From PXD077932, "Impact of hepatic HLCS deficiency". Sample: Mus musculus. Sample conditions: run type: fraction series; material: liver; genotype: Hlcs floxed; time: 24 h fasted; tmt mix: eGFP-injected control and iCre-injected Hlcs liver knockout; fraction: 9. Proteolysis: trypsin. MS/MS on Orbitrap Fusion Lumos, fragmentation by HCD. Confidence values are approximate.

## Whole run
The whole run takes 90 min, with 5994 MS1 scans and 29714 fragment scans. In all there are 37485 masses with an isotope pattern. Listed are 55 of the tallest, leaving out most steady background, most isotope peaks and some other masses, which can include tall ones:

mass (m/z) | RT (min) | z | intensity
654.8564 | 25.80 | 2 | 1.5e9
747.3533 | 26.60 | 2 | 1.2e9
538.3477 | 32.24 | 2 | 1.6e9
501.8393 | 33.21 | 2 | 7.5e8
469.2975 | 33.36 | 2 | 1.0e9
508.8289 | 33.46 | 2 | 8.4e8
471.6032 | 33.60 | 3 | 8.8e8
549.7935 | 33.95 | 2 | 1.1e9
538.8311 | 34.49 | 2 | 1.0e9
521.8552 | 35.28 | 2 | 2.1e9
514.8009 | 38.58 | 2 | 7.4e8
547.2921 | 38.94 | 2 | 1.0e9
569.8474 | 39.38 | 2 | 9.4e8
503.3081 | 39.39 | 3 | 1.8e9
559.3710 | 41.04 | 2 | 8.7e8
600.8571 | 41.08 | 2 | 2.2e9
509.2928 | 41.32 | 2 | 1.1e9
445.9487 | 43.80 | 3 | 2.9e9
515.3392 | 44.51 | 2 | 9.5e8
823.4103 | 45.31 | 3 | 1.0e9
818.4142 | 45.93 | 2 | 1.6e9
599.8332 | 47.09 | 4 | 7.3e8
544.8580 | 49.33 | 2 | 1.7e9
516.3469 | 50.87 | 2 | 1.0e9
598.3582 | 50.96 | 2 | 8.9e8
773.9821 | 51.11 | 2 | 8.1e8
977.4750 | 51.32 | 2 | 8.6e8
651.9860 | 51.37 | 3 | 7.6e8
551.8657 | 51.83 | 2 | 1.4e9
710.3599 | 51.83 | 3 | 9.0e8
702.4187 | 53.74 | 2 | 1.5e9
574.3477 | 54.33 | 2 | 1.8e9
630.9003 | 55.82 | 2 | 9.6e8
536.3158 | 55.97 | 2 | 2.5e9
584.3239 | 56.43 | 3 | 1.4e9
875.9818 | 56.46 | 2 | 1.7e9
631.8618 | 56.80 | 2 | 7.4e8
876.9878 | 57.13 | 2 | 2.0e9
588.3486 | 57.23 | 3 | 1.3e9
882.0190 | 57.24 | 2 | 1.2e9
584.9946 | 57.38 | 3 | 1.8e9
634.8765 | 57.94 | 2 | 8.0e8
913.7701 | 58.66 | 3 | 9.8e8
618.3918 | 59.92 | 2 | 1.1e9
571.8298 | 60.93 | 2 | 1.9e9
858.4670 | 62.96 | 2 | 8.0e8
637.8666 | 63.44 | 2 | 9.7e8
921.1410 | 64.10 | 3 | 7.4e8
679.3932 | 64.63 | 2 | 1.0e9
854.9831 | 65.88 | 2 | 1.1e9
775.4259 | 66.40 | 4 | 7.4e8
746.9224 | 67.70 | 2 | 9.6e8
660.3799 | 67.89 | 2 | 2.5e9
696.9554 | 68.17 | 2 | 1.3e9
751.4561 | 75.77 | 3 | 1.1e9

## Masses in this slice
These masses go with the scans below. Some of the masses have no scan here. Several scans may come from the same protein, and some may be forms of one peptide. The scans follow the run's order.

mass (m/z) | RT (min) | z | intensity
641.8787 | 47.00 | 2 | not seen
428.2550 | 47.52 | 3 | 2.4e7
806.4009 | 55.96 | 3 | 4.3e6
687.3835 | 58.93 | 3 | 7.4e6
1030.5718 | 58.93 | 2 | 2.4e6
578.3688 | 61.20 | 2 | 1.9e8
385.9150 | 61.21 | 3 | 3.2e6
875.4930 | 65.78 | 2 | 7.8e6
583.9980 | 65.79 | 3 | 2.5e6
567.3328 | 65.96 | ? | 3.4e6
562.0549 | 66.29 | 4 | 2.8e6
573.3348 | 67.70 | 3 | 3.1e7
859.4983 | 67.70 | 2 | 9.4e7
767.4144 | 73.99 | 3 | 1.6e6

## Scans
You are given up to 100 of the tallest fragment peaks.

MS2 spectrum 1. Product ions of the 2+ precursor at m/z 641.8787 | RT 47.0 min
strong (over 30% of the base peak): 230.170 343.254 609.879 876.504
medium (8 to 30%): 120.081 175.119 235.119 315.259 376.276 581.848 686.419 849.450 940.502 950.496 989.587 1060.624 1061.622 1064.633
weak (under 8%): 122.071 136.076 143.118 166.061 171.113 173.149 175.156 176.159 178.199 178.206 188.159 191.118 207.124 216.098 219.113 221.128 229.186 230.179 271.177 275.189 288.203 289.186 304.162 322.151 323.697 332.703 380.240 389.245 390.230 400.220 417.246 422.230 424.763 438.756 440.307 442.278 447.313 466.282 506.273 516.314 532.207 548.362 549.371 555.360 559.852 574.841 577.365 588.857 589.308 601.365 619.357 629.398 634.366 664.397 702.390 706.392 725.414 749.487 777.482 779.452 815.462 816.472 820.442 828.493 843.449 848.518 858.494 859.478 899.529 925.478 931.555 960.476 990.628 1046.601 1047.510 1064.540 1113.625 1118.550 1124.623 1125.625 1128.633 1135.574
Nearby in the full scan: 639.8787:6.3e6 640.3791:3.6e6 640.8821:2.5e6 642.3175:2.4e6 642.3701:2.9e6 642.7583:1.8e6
Ranking:
1. [TMT6plex]-LPHSLAM[Oxidation]IR [confident]
Source protein: Peroxisomal bifunctional enzyme (Ehhadh, Q9DBM2)
Peak assignments: y1 = 175.119; tag ion = 230.170; y2-NH3 = 271.177; y2 = 288.203; a1 = 315.259; int(PHS) = 322.151; b4-H2O^2 = 323.697; b4^2 = 332.703; b1 = 343.254; b5-H2O^2 = 380.240; b5^2 = 389.245; y7-CH4SO^2 = 390.230; y7^2 = 422.230; b6^2 = 424.763; b2 = 440.307; y4-CH4SO = 442.278; y4 = 506.273; a3 = 549.371; y5-CH4SO = 555.360; b3 = 577.365; precursor-CH4SO^2 = 609.879; y5 = 619.357; b4 = 664.397; y6 = 706.392; a5 = 749.487; b5 = 777.482; y7-CH4SO = 779.452; y7 = 843.449; b6 = 848.518; y8-CH4SO = 876.504; b7-CH4SO = 931.555; y8 = 940.502

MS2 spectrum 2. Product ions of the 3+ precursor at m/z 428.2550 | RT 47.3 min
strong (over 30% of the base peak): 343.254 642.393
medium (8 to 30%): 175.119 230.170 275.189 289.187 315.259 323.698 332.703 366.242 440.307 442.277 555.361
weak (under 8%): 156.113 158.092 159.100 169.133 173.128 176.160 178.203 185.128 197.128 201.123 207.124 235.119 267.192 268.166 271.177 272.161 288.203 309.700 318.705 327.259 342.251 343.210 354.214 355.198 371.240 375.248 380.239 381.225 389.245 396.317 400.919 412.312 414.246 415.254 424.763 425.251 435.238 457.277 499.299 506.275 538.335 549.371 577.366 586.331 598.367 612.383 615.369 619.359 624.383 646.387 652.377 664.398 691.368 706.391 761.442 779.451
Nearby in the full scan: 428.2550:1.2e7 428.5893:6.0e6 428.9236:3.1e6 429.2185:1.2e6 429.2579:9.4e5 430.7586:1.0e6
Same neutral mass as scan 1, in a different charge state and at about the same time. The peaks in common include that scan's b4^2, b5^2, b6^2, y1, y2, y4, y5 and y6.
Ranking:
1. [TMT6plex]-LPHSLAM[Oxidation]IR [confident]
Source protein: Peroxisomal bifunctional enzyme (Ehhadh, Q9DBM2)
Peak assignments: y1-NH3 = 158.092; int(SL-CO) = 173.128; y1 = 175.119; int(LA) = 185.128; int(SL) = 201.123; int(PH-CO) = 207.124; tag ion = 230.170; int(PH) = 235.119; y2-NH3 = 271.177; int(SLA) = 272.161; y2 = 288.203; b3^2 = 289.187; a1 = 315.259; b4-H2O^2 = 323.698; b4^2 = 332.703; b1 = 343.254; y3-CH4SO = 371.240; b5-H2O^2 = 380.239; b5^2 = 389.245; a2 = 412.312; b6^2 = 424.763; y3 = 435.238; b2 = 440.307; y4-CH4SO = 442.277; y4 = 506.275; a3 = 549.371; y5-CH4SO = 555.361; b3 = 577.366; y5 = 619.359; y6-CH4SO = 642.393; b4-H2O = 646.387; b4 = 664.398; y6 = 706.391; y7-CH4SO = 779.451

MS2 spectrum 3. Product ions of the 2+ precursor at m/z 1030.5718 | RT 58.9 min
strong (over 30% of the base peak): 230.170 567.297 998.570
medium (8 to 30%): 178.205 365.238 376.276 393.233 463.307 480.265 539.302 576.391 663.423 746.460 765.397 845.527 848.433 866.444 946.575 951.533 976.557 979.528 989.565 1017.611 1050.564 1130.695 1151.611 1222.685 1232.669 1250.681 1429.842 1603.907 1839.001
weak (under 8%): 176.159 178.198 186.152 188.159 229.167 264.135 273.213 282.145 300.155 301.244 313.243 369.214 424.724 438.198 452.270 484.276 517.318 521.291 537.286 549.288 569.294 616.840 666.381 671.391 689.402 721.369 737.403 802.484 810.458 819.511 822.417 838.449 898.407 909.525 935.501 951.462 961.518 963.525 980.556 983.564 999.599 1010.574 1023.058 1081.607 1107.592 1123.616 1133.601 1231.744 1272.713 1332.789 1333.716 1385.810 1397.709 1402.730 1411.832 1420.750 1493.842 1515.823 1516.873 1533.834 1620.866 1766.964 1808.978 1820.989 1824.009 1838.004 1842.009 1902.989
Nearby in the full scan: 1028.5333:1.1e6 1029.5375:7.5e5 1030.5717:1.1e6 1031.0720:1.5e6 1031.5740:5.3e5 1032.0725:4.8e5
Ranking:
1. [TMT6plex]-YSSPTTIATVM[Oxidation]SLSK[TMT6plex] [confident]
Source protein: Peroxisomal bifunctional enzyme (Ehhadh, Q9DBM2)
Peak assignments: tag ion = 230.170; int(PTT-H2O) = 282.145; int(PTT) = 300.155; a1 = 365.238; y1 = 376.276; b1 = 393.233; a2 = 452.270; y2 = 463.307; b2 = 480.265; int(PTTIA) = 484.276; a3 = 539.302; b3-H2O = 549.288; b3 = 567.297; y3 = 576.391; y4 = 663.423; a5 = 737.403; y5-CH4SO = 746.460; b5 = 765.397; y5 = 810.458; a6 = 838.449; y6-CH4SO = 845.527; b6-H2O = 848.433; b6 = 866.444; y6 = 909.525; y7-CH4SO = 946.575; a7 = 951.533; b7-H2O = 961.518; b7 = 979.528; precursor-CH4SO^2 = 998.570; y7 = 1010.574; y8-CH4SO = 1017.611; b8 = 1050.564; y8 = 1081.607; a9 = 1123.616; y9-CH4SO = 1130.695; b9-H2O = 1133.601; b9 = 1151.611; a10 = 1222.685; y10-CH4SO = 1231.744; b10-H2O = 1232.669; b10 = 1250.681; y11-CH4SO = 1332.789; b11-CH4SO = 1333.716; b11 = 1397.709; b12-CH4SO = 1420.750; y12-CH4SO = 1429.842; y12 = 1493.842; y13-CH4SO = 1516.873; b13-CH4SO = 1533.834; y14-CH4SO = 1603.907; b14-CH4SO = 1620.866

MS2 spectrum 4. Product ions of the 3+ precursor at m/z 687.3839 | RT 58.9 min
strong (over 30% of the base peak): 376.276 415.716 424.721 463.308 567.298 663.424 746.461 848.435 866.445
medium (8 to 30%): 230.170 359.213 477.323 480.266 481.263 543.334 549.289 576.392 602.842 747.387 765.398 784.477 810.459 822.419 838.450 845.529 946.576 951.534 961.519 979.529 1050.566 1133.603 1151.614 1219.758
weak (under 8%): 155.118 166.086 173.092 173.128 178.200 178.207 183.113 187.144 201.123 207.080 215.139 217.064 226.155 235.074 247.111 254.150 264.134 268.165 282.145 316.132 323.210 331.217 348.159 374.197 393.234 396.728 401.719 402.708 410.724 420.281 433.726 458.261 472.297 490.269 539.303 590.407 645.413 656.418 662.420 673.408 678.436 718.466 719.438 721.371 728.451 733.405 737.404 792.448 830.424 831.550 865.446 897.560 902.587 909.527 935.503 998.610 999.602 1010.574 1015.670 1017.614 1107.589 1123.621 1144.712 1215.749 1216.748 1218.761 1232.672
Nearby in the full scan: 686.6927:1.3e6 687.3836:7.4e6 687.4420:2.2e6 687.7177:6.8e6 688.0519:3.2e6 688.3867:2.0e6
Same neutral mass as scan 3, in a different charge state and at about the same time. The peaks in common include scan 3's b9, y1, y2, y3, y4, y5, y6 and y7.
Ranking:
1. [TMT6plex]-YSSPTTIATVM[Oxidation]SLSK[TMT6plex] [confident]
Source protein: Peroxisomal bifunctional enzyme (Ehhadh, Q9DBM2)
Peak assignments: int(AT) = 173.092; int(TV-CO) = 173.128; int(TV-H2O) = 183.113; int(TI-CO) = 187.144; int(TV) = 201.123; int(M[Oxidation]S-CO) = 207.080; int(TI) = 215.139; int(M[Oxidation]S-H2O) = 217.064; tag ion = 230.170; int(M[Oxidation]S) = 235.074; int(VM[Oxidation]) = 247.111; y4-H2O^2 = 323.210; int(TVM[Oxidation]) = 348.159; y1 = 376.276; b1 = 393.234; y5-H2O^2 = 396.728; y2 = 463.308; b2 = 480.266; a3 = 539.303; b3-H2O = 549.289; b3 = 567.298; y3 = 576.392; y4-H2O = 645.413; y4 = 663.424; a5 = 737.404; y5-CH4SO = 746.461; b5-H2O = 747.387; b5 = 765.398; y5-H2O = 792.448; y5 = 810.459; a6 = 838.450; y6-CH4SO = 845.529; b6-H2O = 848.435; b6 = 866.445; y6 = 909.527; y7-CH4SO = 946.576; a7 = 951.534; b7-H2O = 961.519; b7 = 979.529; y7 = 1010.574; y8-CH4SO = 1017.614; b8 = 1050.566; a9 = 1123.621; b9-H2O = 1133.603; b9 = 1151.614; b10-H2O = 1232.672

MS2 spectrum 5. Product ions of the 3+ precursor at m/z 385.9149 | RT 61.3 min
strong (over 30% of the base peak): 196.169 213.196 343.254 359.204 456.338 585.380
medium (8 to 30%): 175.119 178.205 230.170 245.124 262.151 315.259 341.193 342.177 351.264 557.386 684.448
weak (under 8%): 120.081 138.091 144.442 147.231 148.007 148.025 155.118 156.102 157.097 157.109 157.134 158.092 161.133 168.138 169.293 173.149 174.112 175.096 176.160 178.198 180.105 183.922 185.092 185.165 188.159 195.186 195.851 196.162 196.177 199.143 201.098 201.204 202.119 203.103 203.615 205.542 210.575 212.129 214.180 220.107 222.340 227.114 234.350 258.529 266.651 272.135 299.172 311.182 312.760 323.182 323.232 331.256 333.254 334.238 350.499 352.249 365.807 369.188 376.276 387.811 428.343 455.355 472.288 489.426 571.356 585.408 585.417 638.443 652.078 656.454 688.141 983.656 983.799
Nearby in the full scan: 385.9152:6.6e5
Ranking:
1. [TMT6plex]-LLEVIPSR [confident]
Source protein: Peroxisomal bifunctional enzyme (Ehhadh, Q9DBM2)
Peak assignments: int(PS-CO) = 157.097; y1-H2O = 157.109; y1-NH3 = 158.092; y1 = 175.119; y3^2 = 180.105; int(PS) = 185.092; tag ion = 230.170; y2-NH3 = 245.124; y2 = 262.151; a1 = 315.259; y3-H2O = 341.193; y3-NH3 = 342.177; b1 = 343.254; y3 = 359.204; a2 = 428.343; b2 = 456.338; y4 = 472.288; a3 = 557.386; y5 = 571.356; b3 = 585.380; a4 = 656.454; b4 = 684.448

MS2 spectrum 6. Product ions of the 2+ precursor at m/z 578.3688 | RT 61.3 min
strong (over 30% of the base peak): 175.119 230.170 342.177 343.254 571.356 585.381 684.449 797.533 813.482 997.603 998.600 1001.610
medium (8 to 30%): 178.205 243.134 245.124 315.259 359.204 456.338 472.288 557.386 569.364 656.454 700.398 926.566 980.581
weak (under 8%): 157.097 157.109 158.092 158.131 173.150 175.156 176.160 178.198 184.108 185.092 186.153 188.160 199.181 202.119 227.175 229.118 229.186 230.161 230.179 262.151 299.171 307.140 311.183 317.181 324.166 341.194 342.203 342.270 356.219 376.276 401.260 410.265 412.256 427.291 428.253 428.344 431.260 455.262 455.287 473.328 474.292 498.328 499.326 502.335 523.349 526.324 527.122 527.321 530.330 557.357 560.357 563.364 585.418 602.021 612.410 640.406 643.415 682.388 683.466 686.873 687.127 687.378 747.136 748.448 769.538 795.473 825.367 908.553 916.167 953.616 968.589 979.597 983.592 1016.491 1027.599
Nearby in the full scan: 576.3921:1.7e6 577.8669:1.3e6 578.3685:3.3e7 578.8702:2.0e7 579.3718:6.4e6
Same neutral mass as scan 5, at another charge and at about the same time. Recurring here: that scan's b2, b3, b4, y1, y2, y3, y4 and y5.
Ranking:
1. [TMT6plex]-LLEVIPSR [confident]
Source protein: Peroxisomal bifunctional enzyme (Ehhadh, Q9DBM2)
Peak assignments: int(PS-CO) = 157.097; y1-H2O = 157.109; y1-NH3 = 158.092; y1 = 175.119; int(PS) = 185.092; int(EV) = 229.118; tag ion = 230.170; int(LE) = 243.134; y2-NH3 = 245.124; y2 = 262.151; a1 = 315.259; y3-H2O = 341.194; y3-NH3 = 342.177; int(LEV) = 342.203; b1 = 343.254; y3 = 359.204; a2 = 428.344; y4-NH3 = 455.262; int(LEVI) = 455.287; b2 = 456.338; y4 = 472.288; a3 = 557.386; precursor-H2O^2 = 569.364; y5 = 571.356; b3 = 585.381; a4 = 656.454; y6-H2O = 682.388; b4 = 684.449; y6 = 700.398; a5 = 769.538; y7-H2O = 795.473; b5 = 797.533; y7 = 813.482

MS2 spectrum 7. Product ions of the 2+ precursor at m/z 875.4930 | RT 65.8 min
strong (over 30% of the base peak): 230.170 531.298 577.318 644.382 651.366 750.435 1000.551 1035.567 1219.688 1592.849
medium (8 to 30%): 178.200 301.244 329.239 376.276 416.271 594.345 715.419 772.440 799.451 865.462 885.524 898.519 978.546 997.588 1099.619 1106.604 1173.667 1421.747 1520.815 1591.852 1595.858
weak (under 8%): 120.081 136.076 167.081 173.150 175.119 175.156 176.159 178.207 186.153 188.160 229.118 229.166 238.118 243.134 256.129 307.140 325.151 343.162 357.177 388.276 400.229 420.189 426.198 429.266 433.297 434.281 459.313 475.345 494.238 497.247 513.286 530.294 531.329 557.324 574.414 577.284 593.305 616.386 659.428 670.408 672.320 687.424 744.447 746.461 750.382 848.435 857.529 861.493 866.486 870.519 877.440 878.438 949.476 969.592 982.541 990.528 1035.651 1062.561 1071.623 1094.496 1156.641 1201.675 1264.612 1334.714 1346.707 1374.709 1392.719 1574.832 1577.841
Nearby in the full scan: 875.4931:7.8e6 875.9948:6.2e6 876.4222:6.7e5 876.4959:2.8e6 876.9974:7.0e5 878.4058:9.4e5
Ranking:
1. [TMT6plex]-VSDLAGLDVGW[Dioxidation]K[TMT6plex] [fairly confident]
Source protein: Peroxisomal bifunctional enzyme (Ehhadh, Q9DBM2)
Peak assignments: int(DL) = 229.118; tag ion = 230.170; a1 = 301.244; b1 = 329.239; int(DLAG) = 357.177; y1 = 376.276; a2 = 388.276; b2 = 416.271; b3-H2O = 513.286; b3 = 531.298; y2-NH3 = 577.318; y2 = 594.345; a4 = 616.386; b4 = 644.382; y3 = 651.366; a5 = 687.424; b5 = 715.419; a6 = 744.447; y4 = 750.435; b6 = 772.440; y5-NH3 = 848.435; a7 = 857.529; y5 = 865.462; precursor-H2O^2 = 866.486; b7 = 885.524; y6 = 978.546; b8-H2O = 982.541; b8 = 1000.551; y7 = 1035.567; a9 = 1071.623; b9 = 1099.619; y8 = 1106.604; b10 = 1156.641; y9-H2O = 1201.675; y9 = 1219.688; y10 = 1334.714; a11 = 1346.707; b11 = 1374.709; y11 = 1421.747

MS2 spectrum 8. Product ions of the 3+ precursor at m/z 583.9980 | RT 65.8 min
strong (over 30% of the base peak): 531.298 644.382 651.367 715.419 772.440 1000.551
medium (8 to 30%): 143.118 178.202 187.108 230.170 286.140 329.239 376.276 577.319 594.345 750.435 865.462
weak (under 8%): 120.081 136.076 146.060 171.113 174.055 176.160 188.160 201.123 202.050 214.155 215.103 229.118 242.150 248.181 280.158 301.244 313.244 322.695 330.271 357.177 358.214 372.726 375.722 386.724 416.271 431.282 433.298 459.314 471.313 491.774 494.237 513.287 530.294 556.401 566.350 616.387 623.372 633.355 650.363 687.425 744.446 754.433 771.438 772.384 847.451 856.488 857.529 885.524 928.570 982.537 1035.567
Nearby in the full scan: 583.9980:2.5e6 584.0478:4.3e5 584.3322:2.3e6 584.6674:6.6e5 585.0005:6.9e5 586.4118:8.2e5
The same neutral mass as scan 7, at another charge and at about the same time. Shared peaks include scan 7's b7, b8, y1, y2, y3, y4, y5 and y7.
Ranking:
1. [TMT6plex]-VSDLAGLDVGW[Dioxidation]K[TMT6plex] [fairly confident]
Source protein: Peroxisomal bifunctional enzyme (Ehhadh, Q9DBM2)
Peak assignments: int(GL-CO) = 143.118; int(GL) = 171.113; int(DV-CO) = 187.108; int(DL-CO) = 201.123; int(DV) = 215.103; int(DL) = 229.118; tag ion = 230.170; int(LAG) = 242.150; int(GLD) = 286.140; a1 = 301.244; b1 = 329.239; int(DLAG) = 357.177; y4^2 = 375.722; y1 = 376.276; b2 = 416.271; b3-H2O = 513.287; b3 = 531.298; y2-NH3 = 577.319; y2 = 594.345; a4 = 616.387; y3-H2O = 633.355; b4 = 644.382; y3 = 651.367; a5 = 687.425; b5 = 715.419; a6 = 744.446; y4 = 750.435; b6-H2O = 754.433; b6 = 772.440; y5-H2O = 847.451; a7 = 857.529; y5 = 865.462; b7 = 885.524; b8-H2O = 982.537; b8 = 1000.551; y7 = 1035.567

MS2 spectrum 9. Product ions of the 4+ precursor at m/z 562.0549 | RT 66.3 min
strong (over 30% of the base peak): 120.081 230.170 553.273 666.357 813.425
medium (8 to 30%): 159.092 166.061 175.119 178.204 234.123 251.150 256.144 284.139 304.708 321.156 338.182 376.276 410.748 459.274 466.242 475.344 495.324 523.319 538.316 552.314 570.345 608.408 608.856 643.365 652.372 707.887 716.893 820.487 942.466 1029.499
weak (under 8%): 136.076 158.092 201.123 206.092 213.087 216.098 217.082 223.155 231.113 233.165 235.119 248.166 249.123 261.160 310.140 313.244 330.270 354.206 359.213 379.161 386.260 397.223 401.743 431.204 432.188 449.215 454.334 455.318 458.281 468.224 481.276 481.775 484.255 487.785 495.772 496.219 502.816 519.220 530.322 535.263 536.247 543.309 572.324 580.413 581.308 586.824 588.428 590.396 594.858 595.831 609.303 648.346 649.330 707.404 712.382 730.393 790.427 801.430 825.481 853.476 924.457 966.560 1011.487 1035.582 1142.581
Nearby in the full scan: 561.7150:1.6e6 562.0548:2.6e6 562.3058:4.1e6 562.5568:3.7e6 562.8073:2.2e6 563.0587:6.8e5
Ranking:
1. IHK[TMT6plex]PDPWLSEFLSQYR [confident]
Source protein: Peroxisomal bifunctional enzyme (Ehhadh, Q9DBM2)
Peak assignments: Imm-F = 120.081; Imm-Y = 136.076; y1-NH3 = 158.092; Imm-W = 159.092; y1 = 175.119; int(LS) = 201.123; int(PD) = 213.087; int(SQ) = 216.098; int(SE) = 217.082; a2 = 223.155; tag ion = 230.170; int(FL-CO) = 233.165; b2 = 251.150; int(PW-CO) = 256.144; int(FL) = 261.160; int(PW) = 284.139; b3^2 = 304.708; int(PDP) = 310.140; y2-NH3 = 321.156; y2 = 338.182; int(SQY) = 379.161; int(PWL) = 397.223; b5-H2O^2 = 401.743; b5^2 = 410.748; y3-NH3 = 449.215; int(K[TMT6plex]P) = 455.318; b6^2 = 459.274; y3 = 466.242; int(PWLS) = 484.255; int(HK[TMT6plex]) = 495.324; int(PDPW) = 496.219; y4-H2O = 535.263; y4-NH3 = 536.247; b7-H2O^2 = 543.309; b7^2 = 552.314; y4 = 553.273; int(K[TMT6plex]PD) = 570.345; a3 = 580.413; b3-H2O = 590.396; b3 = 608.408; b8^2 = 608.856; int(PDPWL) = 609.303; b9-H2O^2 = 643.365; y5-H2O = 648.346; y5-NH3 = 649.330; b9^2 = 652.372; y5 = 666.357; int(HK[TMT6plex]PD) = 707.404; b10-H2O^2 = 707.887; b10^2 = 716.893; b11^2 = 790.427; y6 = 813.425; b5 = 820.487; y7-H2O = 924.457; y7 = 942.466; y8-H2O = 1011.487; y8 = 1029.499; y9 = 1142.581

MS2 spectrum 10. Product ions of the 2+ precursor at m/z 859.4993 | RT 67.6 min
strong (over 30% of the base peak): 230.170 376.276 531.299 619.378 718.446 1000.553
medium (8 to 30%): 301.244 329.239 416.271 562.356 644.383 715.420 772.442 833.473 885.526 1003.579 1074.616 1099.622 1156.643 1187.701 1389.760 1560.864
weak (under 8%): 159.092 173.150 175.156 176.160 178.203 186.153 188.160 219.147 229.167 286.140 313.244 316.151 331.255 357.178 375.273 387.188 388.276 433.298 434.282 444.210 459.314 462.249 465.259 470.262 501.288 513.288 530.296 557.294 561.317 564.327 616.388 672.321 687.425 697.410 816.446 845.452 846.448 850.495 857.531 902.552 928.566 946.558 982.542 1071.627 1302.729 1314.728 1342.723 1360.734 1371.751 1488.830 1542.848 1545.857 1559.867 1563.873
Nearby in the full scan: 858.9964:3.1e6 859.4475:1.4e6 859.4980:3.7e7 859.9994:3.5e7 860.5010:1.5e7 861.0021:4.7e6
Compared with scan 7, this peptide measures about 31.99 Da lighter. Shared peaks include scan 7's b4, b5, b6, b7, b8, b9, b10 and y1. Moved by the same mass: that scan's b11 to 1342.723, y2 to 562.356, y3 to 619.378, y4 to 718.446, y5 to 833.473.
Ranking:
1. [TMT6plex]-VSDLAGLDVGWK[TMT6plex] [confident]
Source protein: Peroxisomal bifunctional enzyme (Ehhadh, Q9DBM2)
Peak assignments: Imm-W = 159.092; tag ion = 230.170; int(GLD) = 286.140; a1 = 301.244; int(SDL) = 316.151; b1 = 329.239; int(DLAG) = 357.178; y1 = 376.276; int(SDLA) = 387.188; a2 = 388.276; b2 = 416.271; b3-H2O = 513.288; b3 = 531.299; y2 = 562.356; a4 = 616.388; y3 = 619.378; b4 = 644.383; a5 = 687.425; b5-H2O = 697.410; b5 = 715.420; y4 = 718.446; b6 = 772.442; y5-NH3 = 816.446; y5 = 833.473; precursor-H2O^2 = 850.495; a7 = 857.531; b7 = 885.526; y6 = 946.558; b8-H2O = 982.542; b8 = 1000.553; y7 = 1003.579; a9 = 1071.627; y8 = 1074.616; b9 = 1099.622; b10 = 1156.643; y9 = 1187.701; y10 = 1302.729; a11 = 1314.728; b11 = 1342.723; y11-H2O = 1371.751; y11 = 1389.760

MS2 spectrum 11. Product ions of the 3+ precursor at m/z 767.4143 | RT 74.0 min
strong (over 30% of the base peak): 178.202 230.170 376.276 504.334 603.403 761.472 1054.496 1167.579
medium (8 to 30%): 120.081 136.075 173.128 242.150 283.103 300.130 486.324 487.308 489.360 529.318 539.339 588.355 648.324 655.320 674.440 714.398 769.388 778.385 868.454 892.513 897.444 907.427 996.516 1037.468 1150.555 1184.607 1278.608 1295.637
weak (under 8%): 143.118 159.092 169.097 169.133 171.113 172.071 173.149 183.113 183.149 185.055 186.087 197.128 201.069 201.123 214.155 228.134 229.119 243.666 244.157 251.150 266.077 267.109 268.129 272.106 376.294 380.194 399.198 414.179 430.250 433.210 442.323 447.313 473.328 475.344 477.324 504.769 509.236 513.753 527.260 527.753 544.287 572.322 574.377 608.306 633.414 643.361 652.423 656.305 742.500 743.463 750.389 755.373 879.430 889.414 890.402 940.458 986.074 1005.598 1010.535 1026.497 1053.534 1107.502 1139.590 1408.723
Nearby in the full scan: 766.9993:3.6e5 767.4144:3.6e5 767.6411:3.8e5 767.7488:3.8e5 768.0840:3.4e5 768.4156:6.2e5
Ranking:
1. NGQVELHEFLQLMSAVQK[TMT6plex] [confident]
Source protein: Glycerol-3-phosphate dehydrogenase, mitochondrial (Gpd2, Q64521)
Peak assignments: Imm-F = 120.081; int(AV-CO) = 143.118; int(AV) = 171.113; b2 = 172.071; int(GQ) = 186.087; int(VE-CO) = 201.123; int(LQ-CO) = 214.155; int(QV) = 228.134; int(VE) = 229.119; tag ion = 230.170; int(LQ) = 242.150; y2-NH3^2 = 244.157; int(LH) = 251.150; int(HE) = 267.109; b3-NH3 = 283.103; b3 = 300.130; y1 = 376.276; int(ELH) = 380.194; b4 = 399.198; int(HEF) = 414.179; y2-H2O = 486.324; y2-NH3 = 487.308; y2 = 504.334; int(ELHE) = 509.236; int(LHEF) = 527.260; b9^2 = 527.753; y3 = 603.403; b11^2 = 648.324; y4 = 674.440; y5-H2O = 743.463; a7 = 750.389; y5 = 761.472; b7 = 778.385; a8 = 879.430; b8-H2O = 889.414; b8-NH3 = 890.402; y6 = 892.513; b8 = 907.427; y7 = 1005.598; a9 = 1026.497; b9-NH3 = 1037.468; b9 = 1054.496; a10 = 1139.590; b10-NH3 = 1150.555; b10 = 1167.579; b11-NH3 = 1278.608; b11 = 1295.637; b12 = 1408.723

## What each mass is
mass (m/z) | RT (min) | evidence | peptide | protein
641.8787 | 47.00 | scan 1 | [TMT6plex]-LPHSLAM[Oxidation]IR | Ehhadh
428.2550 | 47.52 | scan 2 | [TMT6plex]-LPHSLAM[Oxidation]IR | Ehhadh
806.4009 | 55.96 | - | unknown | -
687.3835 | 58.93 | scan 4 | [TMT6plex]-YSSPTTIATVM[Oxidation]SLSK[TMT6plex] | Ehhadh
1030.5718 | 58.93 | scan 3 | [TMT6plex]-YSSPTTIATVM[Oxidation]SLSK[TMT6plex] | Ehhadh
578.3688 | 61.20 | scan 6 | [TMT6plex]-LLEVIPSR | Ehhadh
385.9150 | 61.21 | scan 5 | [TMT6plex]-LLEVIPSR | Ehhadh
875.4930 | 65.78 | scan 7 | [TMT6plex]-VSDLAGLDVGW[Dioxidation]K[TMT6plex] | Ehhadh
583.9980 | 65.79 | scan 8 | [TMT6plex]-VSDLAGLDVGW[Dioxidation]K[TMT6plex] | Ehhadh
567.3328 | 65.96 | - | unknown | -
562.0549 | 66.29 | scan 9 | IHK[TMT6plex]PDPWLSEFLSQYR | Ehhadh
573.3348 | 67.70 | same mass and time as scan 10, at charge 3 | [TMT6plex]-VSDLAGLDVGWK[TMT6plex] | Ehhadh
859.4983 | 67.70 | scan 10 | [TMT6plex]-VSDLAGLDVGWK[TMT6plex] | Ehhadh
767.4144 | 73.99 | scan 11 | NGQVELHEFLQLMSAVQK[TMT6plex] | Gpd2

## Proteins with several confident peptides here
- Scans 1, 2, 3, 4, 5, 6, 7, 8, 9 and 10: 5 peptides of Peroxisomal bifunctional enzyme (Ehhadh, Q9DBM2). These scans cover residues 7-15, 437-459, 516-527 and 584-599 of its 718 residues.